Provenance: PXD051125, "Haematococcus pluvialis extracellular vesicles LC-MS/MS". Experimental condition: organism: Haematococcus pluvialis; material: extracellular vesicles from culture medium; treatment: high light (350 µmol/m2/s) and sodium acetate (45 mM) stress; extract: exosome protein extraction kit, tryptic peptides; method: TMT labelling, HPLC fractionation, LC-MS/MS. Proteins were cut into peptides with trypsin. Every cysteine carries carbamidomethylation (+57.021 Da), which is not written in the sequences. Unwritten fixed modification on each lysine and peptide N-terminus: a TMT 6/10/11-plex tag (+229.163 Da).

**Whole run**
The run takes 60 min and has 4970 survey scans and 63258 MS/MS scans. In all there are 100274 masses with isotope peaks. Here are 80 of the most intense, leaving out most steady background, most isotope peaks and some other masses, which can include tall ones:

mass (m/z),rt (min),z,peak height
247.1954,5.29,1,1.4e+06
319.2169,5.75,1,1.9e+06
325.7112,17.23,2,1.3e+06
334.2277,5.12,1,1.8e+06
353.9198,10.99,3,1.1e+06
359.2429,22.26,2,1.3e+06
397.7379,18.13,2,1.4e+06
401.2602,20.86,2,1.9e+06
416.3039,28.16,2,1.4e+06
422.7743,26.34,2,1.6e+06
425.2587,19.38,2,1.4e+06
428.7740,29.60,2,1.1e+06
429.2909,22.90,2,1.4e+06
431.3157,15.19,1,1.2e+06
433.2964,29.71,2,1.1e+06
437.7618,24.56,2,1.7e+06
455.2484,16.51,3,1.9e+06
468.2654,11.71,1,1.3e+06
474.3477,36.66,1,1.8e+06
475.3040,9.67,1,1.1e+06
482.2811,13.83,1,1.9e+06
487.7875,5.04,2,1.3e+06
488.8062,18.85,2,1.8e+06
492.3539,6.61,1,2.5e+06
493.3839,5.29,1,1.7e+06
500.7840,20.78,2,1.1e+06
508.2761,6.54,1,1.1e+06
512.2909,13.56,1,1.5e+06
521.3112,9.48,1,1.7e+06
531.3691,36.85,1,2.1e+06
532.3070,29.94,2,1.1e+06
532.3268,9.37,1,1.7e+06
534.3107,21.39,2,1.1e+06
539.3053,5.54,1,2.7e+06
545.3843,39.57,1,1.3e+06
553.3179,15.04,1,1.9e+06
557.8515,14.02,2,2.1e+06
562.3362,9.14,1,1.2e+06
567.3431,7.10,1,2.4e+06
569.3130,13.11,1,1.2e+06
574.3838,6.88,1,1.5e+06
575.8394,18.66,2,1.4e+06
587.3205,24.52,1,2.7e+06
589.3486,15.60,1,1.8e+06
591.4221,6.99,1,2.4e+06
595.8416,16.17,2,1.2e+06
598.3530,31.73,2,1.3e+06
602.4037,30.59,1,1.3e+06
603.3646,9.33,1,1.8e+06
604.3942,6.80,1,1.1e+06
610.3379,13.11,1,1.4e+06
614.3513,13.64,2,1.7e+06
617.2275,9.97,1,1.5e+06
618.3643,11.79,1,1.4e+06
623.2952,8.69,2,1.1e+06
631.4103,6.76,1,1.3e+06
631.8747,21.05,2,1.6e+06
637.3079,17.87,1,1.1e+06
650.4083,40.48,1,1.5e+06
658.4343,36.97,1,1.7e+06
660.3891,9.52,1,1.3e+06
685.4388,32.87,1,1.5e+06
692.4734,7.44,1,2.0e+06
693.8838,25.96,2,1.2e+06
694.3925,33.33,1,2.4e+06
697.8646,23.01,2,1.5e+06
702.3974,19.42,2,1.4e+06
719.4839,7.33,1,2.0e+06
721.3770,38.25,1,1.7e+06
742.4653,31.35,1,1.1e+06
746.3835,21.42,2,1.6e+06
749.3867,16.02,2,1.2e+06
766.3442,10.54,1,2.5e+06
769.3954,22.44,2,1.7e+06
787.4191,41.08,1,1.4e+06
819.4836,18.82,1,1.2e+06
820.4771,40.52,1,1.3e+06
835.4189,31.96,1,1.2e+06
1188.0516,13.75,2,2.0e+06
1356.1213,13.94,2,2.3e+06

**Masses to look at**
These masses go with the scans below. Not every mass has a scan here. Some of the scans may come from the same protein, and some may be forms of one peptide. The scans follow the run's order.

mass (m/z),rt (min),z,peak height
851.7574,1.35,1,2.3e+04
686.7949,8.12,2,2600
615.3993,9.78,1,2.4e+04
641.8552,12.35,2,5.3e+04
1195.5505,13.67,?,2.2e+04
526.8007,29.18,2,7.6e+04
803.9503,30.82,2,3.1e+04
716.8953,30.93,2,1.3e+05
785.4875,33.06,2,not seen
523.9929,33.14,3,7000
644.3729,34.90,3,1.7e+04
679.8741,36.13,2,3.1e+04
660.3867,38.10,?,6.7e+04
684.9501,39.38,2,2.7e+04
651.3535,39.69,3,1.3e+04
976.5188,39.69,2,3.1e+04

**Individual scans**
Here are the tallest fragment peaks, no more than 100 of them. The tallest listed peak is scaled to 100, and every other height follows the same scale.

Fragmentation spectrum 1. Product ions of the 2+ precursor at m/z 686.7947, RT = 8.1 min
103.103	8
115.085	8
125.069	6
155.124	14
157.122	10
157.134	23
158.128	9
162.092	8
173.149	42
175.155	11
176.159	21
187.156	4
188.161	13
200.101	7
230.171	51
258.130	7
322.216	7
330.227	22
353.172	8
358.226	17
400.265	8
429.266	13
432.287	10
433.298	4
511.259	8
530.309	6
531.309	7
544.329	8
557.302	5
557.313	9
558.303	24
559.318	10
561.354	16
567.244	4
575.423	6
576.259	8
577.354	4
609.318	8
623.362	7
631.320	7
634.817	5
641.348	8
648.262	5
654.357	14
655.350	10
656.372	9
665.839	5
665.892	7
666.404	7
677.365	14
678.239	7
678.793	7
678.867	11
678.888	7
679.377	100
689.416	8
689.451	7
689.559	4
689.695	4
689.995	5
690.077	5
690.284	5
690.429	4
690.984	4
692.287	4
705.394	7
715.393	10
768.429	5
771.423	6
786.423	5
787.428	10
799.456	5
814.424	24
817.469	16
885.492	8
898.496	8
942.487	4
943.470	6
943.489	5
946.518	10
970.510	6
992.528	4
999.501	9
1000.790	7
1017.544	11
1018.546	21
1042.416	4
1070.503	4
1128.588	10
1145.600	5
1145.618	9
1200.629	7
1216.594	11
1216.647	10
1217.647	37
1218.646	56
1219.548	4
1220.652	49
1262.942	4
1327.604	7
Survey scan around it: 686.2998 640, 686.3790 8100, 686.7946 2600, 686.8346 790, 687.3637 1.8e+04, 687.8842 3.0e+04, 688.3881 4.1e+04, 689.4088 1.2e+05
Annotation: -
Candidates: no peptide assigned

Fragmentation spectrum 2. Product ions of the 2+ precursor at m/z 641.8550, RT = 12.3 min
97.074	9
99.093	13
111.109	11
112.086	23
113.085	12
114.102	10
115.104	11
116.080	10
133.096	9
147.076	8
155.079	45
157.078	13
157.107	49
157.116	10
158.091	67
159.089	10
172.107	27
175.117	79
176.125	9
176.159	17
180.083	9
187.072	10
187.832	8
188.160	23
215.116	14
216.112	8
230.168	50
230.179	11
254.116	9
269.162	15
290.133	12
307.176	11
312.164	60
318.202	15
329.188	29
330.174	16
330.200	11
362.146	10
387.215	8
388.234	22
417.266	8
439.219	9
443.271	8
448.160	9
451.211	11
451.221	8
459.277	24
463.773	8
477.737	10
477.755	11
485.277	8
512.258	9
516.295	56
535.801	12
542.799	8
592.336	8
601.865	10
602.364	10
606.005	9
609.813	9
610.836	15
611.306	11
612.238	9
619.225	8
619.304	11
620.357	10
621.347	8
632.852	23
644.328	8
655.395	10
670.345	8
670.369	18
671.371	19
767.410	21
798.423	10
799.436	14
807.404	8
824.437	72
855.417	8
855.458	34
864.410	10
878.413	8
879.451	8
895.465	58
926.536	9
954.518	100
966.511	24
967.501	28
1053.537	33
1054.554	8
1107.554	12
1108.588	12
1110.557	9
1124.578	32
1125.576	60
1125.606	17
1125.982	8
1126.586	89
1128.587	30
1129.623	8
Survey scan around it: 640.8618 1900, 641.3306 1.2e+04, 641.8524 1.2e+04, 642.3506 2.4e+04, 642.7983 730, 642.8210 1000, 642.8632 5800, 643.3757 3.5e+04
Annotation:
mz,ion
175.117,y1
329.188,y3
485.277,y5
307.176,y6++
767.410,y8
824.437,y9
895.465,y10
966.511,y11
388.234,b2
459.277,b3
516.295,b4
670.369,b6
798.423,b7
855.458,b8
954.518,b9
1108.588,b11
157.107,y1-H2O
158.091,y1-NH3
215.116,y2-NH3
312.164,y3-NH3
807.404,y9-NH3
632.852,precursor-H2O++
112.086,imm(R-NH3)
230.168,intact tag
Candidates:
1) SAAGPGQGVPGR [0.99]

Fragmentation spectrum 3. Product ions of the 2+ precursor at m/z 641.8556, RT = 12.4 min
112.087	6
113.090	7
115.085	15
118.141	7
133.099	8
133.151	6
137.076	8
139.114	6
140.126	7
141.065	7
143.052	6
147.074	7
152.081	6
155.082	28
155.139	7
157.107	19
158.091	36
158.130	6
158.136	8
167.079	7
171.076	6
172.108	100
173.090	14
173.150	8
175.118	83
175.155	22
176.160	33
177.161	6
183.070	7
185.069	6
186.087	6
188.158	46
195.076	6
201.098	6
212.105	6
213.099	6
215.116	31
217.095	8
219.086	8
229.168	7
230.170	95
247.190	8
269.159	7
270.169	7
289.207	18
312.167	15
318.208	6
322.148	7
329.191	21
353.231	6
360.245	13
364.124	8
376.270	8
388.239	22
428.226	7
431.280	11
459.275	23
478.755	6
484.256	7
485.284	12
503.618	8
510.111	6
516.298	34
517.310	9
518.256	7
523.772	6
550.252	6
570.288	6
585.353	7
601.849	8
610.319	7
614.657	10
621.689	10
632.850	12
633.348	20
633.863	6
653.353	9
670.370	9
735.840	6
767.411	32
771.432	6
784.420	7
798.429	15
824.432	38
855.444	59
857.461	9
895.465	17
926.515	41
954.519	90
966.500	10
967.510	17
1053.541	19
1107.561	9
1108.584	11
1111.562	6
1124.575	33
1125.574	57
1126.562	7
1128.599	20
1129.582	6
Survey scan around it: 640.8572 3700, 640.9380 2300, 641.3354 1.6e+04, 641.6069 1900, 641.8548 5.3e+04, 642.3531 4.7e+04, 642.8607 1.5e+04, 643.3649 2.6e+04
The same precursor as scan 2 and at about the same time. Recurring here: scan 2's b11, y1, y3, y5, y8, y9, y10 and y11.
Annotation:
mz,ion
175.118,y1
329.191,y3
485.284,y5
767.411,y8
824.432,y9
895.465,y10
966.500,y11
388.239,b2
459.275,b3
516.298,b4
670.370,b6
798.429,b7
855.444,b8
954.519,b9
1108.584,b11
157.107,y1-H2O
158.091,y1-NH3
215.116,y2-NH3
312.167,y3-NH3
289.207,a1
360.245,a2
431.280,a3
926.515,a9
632.850,precursor-H2O++
633.348,precursor-NH3++
112.087,imm(R-NH3)
230.170,intact tag
Candidates:
1) SAAGPGQGVPGR [0.99]

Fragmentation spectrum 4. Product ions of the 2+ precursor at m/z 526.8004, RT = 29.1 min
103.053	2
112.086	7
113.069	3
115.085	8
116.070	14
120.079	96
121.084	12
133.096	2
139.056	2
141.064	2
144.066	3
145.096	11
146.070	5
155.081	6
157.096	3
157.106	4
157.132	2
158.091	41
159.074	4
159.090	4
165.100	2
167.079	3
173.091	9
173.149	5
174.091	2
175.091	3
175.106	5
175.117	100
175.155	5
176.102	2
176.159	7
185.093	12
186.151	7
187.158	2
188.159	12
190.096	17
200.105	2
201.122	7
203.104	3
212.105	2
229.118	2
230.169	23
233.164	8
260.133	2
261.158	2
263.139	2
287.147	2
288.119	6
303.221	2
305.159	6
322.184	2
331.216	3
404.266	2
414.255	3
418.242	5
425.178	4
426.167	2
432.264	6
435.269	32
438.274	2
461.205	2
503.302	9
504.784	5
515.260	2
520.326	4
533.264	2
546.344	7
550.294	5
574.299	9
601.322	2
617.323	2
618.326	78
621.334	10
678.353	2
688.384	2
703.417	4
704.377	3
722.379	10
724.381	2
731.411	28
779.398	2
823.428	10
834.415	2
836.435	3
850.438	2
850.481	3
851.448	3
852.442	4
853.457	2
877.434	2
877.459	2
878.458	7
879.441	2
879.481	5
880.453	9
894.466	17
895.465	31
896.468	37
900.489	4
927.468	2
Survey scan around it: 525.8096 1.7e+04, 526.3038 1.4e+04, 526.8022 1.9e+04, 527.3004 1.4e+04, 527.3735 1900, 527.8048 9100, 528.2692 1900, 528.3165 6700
Annotation:
mz,ion
175.117,y1
322.184,y2
435.269,y3
550.294,y4
621.334,y5
722.379,y6
331.216,b1
432.264,b2
503.302,b3
618.326,b4
731.411,b5
157.106,y1-H2O
158.091,y1-NH3
305.159,y2-NH3
418.242,y3-NH3
533.264,y4-NH3
704.377,y6-H2O
414.255,b2-H2O
303.221,a1
404.266,a2
703.417,a5
145.096,int. TA-CO
155.081,int. TA-H2O
173.091,int. TA
201.122,int. DL-CO
229.118,int. DL
233.164,int. LF-CO
261.158,int. LF
288.119,int. TAD
112.086,imm(R-NH3)
120.079,imm(F)
230.169,intact tag
121.084,imm(F) iso1
Candidates:
1) TTADLFR [0.95]

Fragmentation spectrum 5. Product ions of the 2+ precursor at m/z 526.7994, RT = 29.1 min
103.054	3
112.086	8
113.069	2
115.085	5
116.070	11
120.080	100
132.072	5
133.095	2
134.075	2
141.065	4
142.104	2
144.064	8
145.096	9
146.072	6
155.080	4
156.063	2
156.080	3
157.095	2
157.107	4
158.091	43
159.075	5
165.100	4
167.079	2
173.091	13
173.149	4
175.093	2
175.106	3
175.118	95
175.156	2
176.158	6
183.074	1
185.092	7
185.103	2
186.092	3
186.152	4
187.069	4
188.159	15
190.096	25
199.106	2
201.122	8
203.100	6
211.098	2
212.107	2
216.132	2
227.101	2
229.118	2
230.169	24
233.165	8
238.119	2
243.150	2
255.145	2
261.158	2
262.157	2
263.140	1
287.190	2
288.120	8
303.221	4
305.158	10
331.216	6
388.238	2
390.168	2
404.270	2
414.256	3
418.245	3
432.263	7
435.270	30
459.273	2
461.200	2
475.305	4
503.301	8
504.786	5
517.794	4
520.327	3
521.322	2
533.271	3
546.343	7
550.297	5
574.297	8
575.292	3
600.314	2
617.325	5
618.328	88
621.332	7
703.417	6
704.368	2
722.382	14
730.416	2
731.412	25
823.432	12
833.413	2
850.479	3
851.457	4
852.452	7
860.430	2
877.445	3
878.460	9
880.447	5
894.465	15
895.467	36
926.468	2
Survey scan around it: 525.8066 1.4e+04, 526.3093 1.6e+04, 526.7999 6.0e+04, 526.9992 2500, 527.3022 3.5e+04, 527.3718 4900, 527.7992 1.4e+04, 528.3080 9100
The same precursor as scan 4 and at about the same time. Shared peaks include that scan's b3, b4, b5, y1, y3, y4, y5 and y6.
Annotation:
mz,ion
175.118,y1
435.270,y3
550.297,y4
621.332,y5
722.382,y6
331.216,b1
432.263,b2
503.301,b3
618.328,b4
731.412,b5
157.107,y1-H2O
158.091,y1-NH3
305.158,y2-NH3
418.245,y3-NH3
533.271,y4-NH3
704.368,y6-H2O
414.256,b2-H2O
600.314,b4-H2O
303.221,a1
404.270,a2
475.305,a3
703.417,a5
517.794,precursor-H2O++
145.096,int. TA-CO
155.080,int. TA-H2O
159.075,int. AD-CO
173.091,int. TA
187.069,int. AD
201.122,int. DL-CO
229.118,int. DL
233.165,int. LF-CO
261.158,int. LF
288.120,int. TAD
112.086,imm(R-NH3)
120.080,imm(F)
230.169,intact tag
Candidates:
1) TTADLFR [0.95]

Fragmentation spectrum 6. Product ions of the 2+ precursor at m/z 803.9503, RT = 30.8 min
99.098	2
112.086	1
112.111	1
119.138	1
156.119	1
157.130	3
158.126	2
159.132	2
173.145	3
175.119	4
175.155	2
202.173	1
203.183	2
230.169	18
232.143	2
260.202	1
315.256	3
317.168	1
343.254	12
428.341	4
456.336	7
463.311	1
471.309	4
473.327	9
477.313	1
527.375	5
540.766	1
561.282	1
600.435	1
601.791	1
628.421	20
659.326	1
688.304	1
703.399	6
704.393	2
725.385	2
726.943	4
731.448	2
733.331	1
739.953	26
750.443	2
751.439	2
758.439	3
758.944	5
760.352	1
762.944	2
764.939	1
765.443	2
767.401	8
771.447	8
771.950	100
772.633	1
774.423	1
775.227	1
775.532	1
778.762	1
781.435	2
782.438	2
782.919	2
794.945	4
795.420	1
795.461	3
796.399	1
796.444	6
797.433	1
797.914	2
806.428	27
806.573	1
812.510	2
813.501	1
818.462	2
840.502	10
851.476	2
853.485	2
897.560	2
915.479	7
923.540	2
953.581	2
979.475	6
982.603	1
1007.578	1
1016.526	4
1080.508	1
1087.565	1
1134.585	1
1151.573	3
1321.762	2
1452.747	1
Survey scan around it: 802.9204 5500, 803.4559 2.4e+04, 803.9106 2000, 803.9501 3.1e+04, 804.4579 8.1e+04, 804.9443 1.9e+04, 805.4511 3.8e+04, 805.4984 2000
Annotation:
mz,ion
473.327,y2
767.401,y4
979.475,y6
540.766,y7++
1151.573,y8
343.254,b1
456.336,b2
527.375,b3
628.421,b4
840.502,b6
1134.585,b8
703.399,y4-CH4SO
915.479,y6-CH4SO
1016.526,y7-CH4SO
1087.565,y8-CH4SO
923.540,b7-CH4SO
315.256,a1
428.341,a2
812.510,a6
771.950,precursor-CH4SO++
794.945,precursor-H2O++
230.169,intact tag
Candidates:
1) LIATPDM(+15.99)M(+15.99)PK [0.99]

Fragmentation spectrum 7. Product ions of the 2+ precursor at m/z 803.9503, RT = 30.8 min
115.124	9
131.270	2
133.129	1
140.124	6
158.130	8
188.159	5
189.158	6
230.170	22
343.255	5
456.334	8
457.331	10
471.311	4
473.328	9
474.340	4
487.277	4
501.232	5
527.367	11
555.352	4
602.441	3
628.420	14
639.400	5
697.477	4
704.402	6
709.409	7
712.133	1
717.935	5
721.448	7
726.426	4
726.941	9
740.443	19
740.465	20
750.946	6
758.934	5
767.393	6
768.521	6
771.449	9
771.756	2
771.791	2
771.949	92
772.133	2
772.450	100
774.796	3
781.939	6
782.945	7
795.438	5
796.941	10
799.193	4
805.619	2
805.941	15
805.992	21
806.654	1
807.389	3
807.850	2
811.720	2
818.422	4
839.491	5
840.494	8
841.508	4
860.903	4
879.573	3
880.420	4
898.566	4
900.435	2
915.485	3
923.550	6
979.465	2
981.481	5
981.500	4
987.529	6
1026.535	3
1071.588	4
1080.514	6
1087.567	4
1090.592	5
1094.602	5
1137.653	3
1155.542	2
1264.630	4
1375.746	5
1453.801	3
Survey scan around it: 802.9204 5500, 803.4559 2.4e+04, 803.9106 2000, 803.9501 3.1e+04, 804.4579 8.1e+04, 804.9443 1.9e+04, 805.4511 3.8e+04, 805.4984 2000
The same precursor as scan 6 and at about the same time. Recurring here: scan 6's b1, b2, b3, b4, b6, y2, y4 and y6.
Annotation:
mz,ion
473.328,y2
767.393,y4
979.465,y6
1080.514,y7
1264.630,y9
343.255,b1
456.334,b2
527.367,b3
628.420,b4
840.494,b6
987.529,b7
818.422,y5-CH4SO
771.949,precursor-CH4SO++
795.438,precursor-NH3++
772.450,precursor-CH4SO++ iso1
Candidates:
1) LIATPDM(+15.99)M(+15.99)PK [0.90]

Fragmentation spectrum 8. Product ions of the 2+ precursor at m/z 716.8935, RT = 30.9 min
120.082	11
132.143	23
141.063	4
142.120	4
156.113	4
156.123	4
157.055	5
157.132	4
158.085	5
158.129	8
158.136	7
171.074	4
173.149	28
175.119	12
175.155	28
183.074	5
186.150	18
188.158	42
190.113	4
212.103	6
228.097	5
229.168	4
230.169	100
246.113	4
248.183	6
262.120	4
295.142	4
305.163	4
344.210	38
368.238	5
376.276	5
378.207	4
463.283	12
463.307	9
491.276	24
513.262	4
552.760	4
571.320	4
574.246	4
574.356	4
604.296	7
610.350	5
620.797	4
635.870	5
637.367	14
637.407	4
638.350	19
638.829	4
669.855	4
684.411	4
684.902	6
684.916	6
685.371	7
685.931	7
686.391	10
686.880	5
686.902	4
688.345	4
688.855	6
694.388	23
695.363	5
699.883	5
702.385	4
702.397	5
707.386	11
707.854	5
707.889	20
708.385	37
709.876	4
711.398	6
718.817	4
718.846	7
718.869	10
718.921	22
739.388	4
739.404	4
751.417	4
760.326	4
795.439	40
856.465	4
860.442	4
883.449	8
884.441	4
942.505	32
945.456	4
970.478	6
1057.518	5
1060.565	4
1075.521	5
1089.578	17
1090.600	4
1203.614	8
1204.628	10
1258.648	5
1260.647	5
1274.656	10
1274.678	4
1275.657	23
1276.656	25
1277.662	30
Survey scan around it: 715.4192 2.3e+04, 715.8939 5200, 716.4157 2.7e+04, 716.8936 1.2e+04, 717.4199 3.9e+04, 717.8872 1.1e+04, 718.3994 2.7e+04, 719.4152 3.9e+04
Annotation:
mz,ion
376.276,y1
463.307,y2
637.367,y4
694.388,y5
795.439,y6
942.505,y7
1089.578,y8
344.210,b1
491.276,b2
638.350,b3
739.404,b4
883.449,b6
970.478,b7
1057.518,b8
463.283,a2
610.350,a3
711.398,a4
707.889,precursor-H2O++
708.385,precursor-NH3++
120.082,imm(F)
230.169,intact tag
Candidates:
1) NFFTGSSSK [0.99]

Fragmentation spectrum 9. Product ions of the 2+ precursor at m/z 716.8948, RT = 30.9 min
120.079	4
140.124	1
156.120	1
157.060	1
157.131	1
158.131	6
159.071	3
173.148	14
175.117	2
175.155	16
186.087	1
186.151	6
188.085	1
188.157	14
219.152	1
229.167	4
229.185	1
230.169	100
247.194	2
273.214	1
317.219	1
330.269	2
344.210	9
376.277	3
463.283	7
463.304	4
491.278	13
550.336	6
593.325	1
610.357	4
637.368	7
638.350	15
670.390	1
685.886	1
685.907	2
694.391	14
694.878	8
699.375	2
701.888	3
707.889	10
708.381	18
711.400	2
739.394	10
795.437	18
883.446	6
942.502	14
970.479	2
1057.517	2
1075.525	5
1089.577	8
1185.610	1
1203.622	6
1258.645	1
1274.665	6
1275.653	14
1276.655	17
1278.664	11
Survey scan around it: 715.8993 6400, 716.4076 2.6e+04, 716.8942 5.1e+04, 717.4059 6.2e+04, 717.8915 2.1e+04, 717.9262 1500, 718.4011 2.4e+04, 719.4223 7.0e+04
The same precursor as scan 8 and at about the same time. Shared peaks include scan 8's b8, y1, y2, y4, y5, y6, y7 and y8.
Annotation:
mz,ion
376.277,y1
463.304,y2
550.336,y3
637.368,y4
694.391,y5
795.437,y6
942.502,y7
1089.577,y8
344.210,b1
491.278,b2
638.350,b3
739.394,b4
883.446,b6
970.479,b7
1057.517,b8
463.283,a2
610.357,a3
711.400,a4
707.889,precursor-H2O++
708.381,precursor-NH3++
120.079,imm(F)
230.169,intact tag
Candidates:
1) NFFTGSSSK [0.99]

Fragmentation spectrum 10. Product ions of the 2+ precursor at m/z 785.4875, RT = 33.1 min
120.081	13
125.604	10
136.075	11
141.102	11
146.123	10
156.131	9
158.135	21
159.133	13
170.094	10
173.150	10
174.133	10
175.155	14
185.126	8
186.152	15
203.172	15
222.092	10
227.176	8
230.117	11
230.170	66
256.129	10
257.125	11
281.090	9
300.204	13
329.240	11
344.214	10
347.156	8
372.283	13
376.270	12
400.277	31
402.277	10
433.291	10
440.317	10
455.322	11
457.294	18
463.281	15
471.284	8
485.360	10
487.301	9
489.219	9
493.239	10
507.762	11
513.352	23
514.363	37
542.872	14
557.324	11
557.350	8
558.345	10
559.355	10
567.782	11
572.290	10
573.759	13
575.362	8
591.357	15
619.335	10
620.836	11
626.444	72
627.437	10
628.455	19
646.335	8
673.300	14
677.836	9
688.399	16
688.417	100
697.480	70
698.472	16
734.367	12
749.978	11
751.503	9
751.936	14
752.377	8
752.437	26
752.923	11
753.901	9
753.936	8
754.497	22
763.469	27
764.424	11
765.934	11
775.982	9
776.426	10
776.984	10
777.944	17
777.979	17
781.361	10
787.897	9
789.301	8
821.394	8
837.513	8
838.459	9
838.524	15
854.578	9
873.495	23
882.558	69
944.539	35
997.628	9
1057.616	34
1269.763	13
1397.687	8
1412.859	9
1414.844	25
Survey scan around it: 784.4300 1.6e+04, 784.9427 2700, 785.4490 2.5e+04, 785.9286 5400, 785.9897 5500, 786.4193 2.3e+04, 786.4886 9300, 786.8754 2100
Annotation:
mz,ion
376.270,y1
433.291,y2
591.357,y4
688.417,y5
873.495,y7
944.539,y8
1057.616,y9
1269.763,y11
400.277,b2
513.352,b3
626.444,b4
697.480,b5
754.497,b6
882.558,b7
372.283,a2
485.360,a3
776.984,precursor-NH3++
256.129,int. PGT
257.125,int. AGQ
230.170,intact tag
Candidates:
1) AVLLAGQPGTGK [0.99]

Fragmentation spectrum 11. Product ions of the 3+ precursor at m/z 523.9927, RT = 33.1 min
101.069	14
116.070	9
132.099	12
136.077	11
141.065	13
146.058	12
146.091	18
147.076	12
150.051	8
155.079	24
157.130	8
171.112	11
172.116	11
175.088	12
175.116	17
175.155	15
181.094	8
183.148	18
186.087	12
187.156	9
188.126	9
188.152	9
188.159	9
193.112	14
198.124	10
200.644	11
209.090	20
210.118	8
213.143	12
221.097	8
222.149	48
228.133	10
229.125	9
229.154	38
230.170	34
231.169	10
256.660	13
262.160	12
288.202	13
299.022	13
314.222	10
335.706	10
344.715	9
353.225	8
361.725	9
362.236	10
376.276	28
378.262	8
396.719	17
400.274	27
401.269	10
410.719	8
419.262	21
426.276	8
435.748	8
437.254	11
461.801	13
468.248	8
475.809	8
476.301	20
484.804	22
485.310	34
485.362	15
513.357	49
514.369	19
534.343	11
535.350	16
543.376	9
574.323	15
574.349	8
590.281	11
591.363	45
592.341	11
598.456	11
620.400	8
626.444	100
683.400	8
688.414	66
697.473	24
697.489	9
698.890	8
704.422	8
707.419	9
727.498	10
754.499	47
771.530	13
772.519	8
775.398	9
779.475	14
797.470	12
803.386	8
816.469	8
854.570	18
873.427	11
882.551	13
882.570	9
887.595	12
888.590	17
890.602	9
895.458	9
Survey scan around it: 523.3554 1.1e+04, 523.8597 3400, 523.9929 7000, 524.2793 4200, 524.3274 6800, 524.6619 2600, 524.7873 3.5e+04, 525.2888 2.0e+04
Same neutral mass as scan 10, at another charge and at about the same time. Recurring here: that scan's b3, b4, b5, b6, b7, y1, y4 and y5.
Annotation:
mz,ion
376.276,y1
534.343,y3
591.363,y4
688.414,y5
344.715,y5++
816.469,y6
437.254,y7++
400.274,b2
513.357,b3
626.444,b4
697.473,b5
754.499,b6
882.570,b7
574.349,y4-NH3
335.706,y5-H2O++
485.362,a3
230.170,intact tag
Candidates:
1) AVLLAGQPGTGK [0.99]

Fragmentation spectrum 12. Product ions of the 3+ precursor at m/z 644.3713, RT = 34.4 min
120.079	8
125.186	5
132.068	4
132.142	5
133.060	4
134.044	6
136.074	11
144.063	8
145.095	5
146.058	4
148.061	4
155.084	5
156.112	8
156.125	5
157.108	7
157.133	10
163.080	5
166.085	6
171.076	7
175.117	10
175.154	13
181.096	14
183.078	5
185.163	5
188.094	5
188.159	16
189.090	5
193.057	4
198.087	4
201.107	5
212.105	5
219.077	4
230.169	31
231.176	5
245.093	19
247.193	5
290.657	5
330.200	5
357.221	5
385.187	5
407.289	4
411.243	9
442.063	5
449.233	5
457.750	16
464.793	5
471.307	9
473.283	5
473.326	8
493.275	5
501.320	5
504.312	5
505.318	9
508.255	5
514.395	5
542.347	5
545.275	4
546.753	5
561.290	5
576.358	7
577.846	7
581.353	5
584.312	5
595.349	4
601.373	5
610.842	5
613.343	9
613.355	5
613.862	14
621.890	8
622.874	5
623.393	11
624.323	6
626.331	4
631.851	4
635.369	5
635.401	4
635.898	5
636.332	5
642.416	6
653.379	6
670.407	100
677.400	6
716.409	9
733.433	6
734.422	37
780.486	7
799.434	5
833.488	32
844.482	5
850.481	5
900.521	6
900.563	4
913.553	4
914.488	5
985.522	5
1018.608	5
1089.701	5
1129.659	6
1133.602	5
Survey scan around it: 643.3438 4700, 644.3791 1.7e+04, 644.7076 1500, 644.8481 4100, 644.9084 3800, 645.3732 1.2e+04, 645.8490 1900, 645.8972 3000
Annotation:
mz,ion
505.318,y2
576.358,y3
677.400,y4
734.422,y5
833.488,y6
471.307,b3
542.347,b4
670.407,b5
914.488,b7
985.522,b8
330.200,y4-H2O++
716.409,y5-H2O
464.793,y7-H2O++
653.379,b5-NH3
230.169,intact tag
Candidates:
1) GLAAQPM(+15.99)ALVGTAEK [0.99]

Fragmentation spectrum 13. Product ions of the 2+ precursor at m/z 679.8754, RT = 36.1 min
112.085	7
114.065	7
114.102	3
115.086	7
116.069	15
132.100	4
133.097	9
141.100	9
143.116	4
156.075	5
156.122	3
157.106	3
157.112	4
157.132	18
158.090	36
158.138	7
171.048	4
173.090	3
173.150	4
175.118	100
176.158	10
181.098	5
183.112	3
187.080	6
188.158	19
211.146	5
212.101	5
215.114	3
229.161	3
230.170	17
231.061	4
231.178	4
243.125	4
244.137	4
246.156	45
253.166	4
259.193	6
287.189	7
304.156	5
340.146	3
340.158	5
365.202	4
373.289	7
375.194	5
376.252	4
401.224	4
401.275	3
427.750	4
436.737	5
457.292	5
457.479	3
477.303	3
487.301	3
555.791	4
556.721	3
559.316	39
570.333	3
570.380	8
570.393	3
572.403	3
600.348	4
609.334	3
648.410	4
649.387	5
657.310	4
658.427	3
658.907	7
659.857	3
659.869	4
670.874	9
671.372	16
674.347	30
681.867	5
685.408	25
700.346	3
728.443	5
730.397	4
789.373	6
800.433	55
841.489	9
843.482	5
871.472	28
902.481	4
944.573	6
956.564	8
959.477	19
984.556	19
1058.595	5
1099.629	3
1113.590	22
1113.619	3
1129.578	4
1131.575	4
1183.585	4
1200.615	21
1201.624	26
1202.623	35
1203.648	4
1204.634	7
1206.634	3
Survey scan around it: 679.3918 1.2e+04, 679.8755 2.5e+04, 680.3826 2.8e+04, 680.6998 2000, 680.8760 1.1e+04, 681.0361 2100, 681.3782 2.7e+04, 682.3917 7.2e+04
Annotation:
mz,ion
175.118,y1
246.156,y2
375.194,y3
559.316,y5
674.347,y6
789.373,y7
959.477,y9
287.189,b1
457.292,b3
570.380,b4
685.408,b5
800.433,b6
871.472,b7
984.556,b8
1113.590,b9
158.090,y1-NH3
657.310,y6-NH3
259.193,a1
956.564,a8
670.874,precursor-H2O++
671.372,precursor-NH3++
231.061,int. DD
230.170,intact tag
Candidates:
1) GLGLDDALEAR [0.99]

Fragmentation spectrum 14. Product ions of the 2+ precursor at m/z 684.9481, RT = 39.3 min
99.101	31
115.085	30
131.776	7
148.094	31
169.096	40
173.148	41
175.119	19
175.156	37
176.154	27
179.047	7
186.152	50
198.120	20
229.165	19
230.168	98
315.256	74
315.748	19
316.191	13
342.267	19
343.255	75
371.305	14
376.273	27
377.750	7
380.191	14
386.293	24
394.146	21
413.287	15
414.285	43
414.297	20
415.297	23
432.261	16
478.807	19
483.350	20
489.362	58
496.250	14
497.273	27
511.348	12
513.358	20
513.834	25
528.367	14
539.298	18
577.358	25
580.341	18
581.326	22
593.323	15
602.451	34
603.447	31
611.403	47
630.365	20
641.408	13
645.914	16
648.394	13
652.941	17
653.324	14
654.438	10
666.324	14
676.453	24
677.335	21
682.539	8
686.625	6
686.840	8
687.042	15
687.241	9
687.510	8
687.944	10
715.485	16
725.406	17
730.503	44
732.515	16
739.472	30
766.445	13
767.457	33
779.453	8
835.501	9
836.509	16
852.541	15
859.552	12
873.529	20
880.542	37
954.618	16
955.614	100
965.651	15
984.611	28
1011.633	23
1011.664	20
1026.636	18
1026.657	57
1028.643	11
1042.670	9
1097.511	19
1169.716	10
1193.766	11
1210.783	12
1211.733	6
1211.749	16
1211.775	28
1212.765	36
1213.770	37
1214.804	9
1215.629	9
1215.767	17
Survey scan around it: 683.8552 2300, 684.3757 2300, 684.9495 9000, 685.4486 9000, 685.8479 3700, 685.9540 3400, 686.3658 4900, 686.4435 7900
Annotation: -
Candidates: no peptide assigned
Several fragments fit a peptide of similar m/z: IAPQQLLK/2 at m/z 684.95, with y1 376.273, y2 489.362, b3 511.348, y4 730.503, b5 767.457, b6 880.542, y6 955.614, y7 1026.657

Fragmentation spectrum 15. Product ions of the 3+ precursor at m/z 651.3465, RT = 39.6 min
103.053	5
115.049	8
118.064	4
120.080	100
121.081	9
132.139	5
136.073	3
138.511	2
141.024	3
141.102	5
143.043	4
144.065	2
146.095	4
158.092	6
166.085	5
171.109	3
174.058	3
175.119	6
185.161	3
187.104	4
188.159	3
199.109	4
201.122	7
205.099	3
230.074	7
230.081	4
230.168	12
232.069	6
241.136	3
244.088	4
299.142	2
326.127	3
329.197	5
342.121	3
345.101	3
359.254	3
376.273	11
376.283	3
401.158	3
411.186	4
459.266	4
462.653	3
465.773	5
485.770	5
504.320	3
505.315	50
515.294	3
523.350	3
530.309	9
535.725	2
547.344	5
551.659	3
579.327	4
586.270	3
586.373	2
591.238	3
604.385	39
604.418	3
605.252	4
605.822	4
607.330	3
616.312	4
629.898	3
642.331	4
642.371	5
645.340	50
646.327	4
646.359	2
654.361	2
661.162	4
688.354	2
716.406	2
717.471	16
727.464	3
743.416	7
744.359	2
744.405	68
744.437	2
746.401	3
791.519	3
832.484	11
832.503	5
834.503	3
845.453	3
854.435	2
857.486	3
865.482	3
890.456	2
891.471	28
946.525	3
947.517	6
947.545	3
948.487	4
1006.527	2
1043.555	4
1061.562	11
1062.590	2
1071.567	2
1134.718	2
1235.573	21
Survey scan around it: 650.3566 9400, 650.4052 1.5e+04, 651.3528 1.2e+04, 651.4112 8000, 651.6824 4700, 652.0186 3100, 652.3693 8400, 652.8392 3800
Annotation:
mz,ion
376.273,y1
505.315,y2
604.385,y3
717.471,y4
832.503,y5
947.517,y6
1061.562,y8
654.361,y10++
459.266,b3
530.309,b4
645.340,b5
744.405,b6
891.471,b7
948.487,b8
1235.573,b11
359.254,y1-NH3
586.373,y3-H2O
1043.555,y8-H2O
716.406,a6
115.049,int. GG
230.074,int. GGD
345.101,int. GGDD
120.080,imm(F)
230.168,intact tag
121.081,imm(F) iso1
Candidates:
1) TAGADVFGGDDLVEK [0.99]

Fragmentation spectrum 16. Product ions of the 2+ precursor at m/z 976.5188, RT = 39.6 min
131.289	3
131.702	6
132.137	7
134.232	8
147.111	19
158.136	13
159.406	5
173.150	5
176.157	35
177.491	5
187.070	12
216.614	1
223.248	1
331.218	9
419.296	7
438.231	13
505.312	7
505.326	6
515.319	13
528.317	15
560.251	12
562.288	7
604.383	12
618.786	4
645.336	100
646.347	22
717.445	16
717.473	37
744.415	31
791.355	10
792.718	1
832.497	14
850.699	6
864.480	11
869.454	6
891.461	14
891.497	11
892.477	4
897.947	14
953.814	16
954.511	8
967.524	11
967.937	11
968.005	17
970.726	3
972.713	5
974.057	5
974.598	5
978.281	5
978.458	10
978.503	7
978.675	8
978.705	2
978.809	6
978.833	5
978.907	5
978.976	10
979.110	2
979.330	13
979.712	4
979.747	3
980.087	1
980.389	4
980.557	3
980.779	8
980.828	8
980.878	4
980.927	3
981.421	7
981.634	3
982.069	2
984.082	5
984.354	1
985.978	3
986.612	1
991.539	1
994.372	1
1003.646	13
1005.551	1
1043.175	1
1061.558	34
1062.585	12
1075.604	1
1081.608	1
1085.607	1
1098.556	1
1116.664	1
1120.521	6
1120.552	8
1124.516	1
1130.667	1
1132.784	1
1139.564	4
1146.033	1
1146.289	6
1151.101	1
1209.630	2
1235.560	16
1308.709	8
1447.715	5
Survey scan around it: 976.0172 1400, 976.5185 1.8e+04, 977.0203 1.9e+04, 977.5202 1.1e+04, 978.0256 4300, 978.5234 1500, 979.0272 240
Same neutral mass as scan 15, at another charge and at about the same time. Shared peaks include that scan's b6, b7, b11, y2, y3, y4, y5 and y8.
Annotation:
mz,ion
505.312,y2
604.383,y3
717.473,y4
832.497,y5
1061.558,y8
331.218,b1
645.336,b5
744.415,b6
891.461,b7
1120.552,b10
1235.560,b11
1447.715,b13
967.524,precursor-H2O++
968.005,precursor-NH3++
Candidates:
1) TAGADVFGGDDLVEK [0.99]

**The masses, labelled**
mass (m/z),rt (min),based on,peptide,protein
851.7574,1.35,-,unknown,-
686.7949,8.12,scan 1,unknown,-
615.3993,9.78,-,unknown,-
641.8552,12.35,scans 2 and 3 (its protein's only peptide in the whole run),SAAGPGQGVPGR,Glutaredoxin domain-containing protein (A0A699ZU61) (rests on one peptide)
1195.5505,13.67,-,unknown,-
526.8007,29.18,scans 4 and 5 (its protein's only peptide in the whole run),TTADLFR,Uncharacterized protein (A0A699YIX8) (rests on one peptide)
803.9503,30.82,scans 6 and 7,LIATPDM(+15.99)M(+15.99)PK,Ribosomal protein (A0A699ZPR7)
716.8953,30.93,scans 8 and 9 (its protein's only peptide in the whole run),NFFTGSSSK,ArsA/GET3 Anion-transporting ATPase-like domain-containing protein (A0A699ZJY1) (rests on one peptide)
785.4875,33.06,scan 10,AVLLAGQPGTGK,RuvB-like helicase (A0A699Z7B7)
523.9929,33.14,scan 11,AVLLAGQPGTGK,RuvB-like helicase (A0A699Z7B7)
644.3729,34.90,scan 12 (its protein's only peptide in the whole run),GLAAQPM(+15.99)ALVGTAEK,M20_dimer domain-containing protein (A0A699Y8E0) (rests on one peptide)
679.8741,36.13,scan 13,GLGLDDALEAR,RuvB-like helicase (A0A699Z7B7)
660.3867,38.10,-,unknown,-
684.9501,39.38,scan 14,unknown,-
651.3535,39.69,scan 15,TAGADVFGGDDLVEK,Ribosomal protein (A0A699ZPR7)
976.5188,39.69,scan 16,TAGADVFGGDDLVEK,Ribosomal protein (A0A699ZPR7)

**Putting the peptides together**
- Scans 6, 7, 15 and 16: 2 peptides of Ribosomal protein (HaLaN_17870, A0A699ZPR7, Haematococcus lacustris). These scans cover residues 80-94 and 105-114 of its 228 residues.
- Scans 10, 11 and 13: 2 peptides of RuvB-like helicase (HaLaN_11355, A0A699Z7B7, Haematococcus lacustris). These scans cover residues 29-39 and 71-82 of its 235 residues.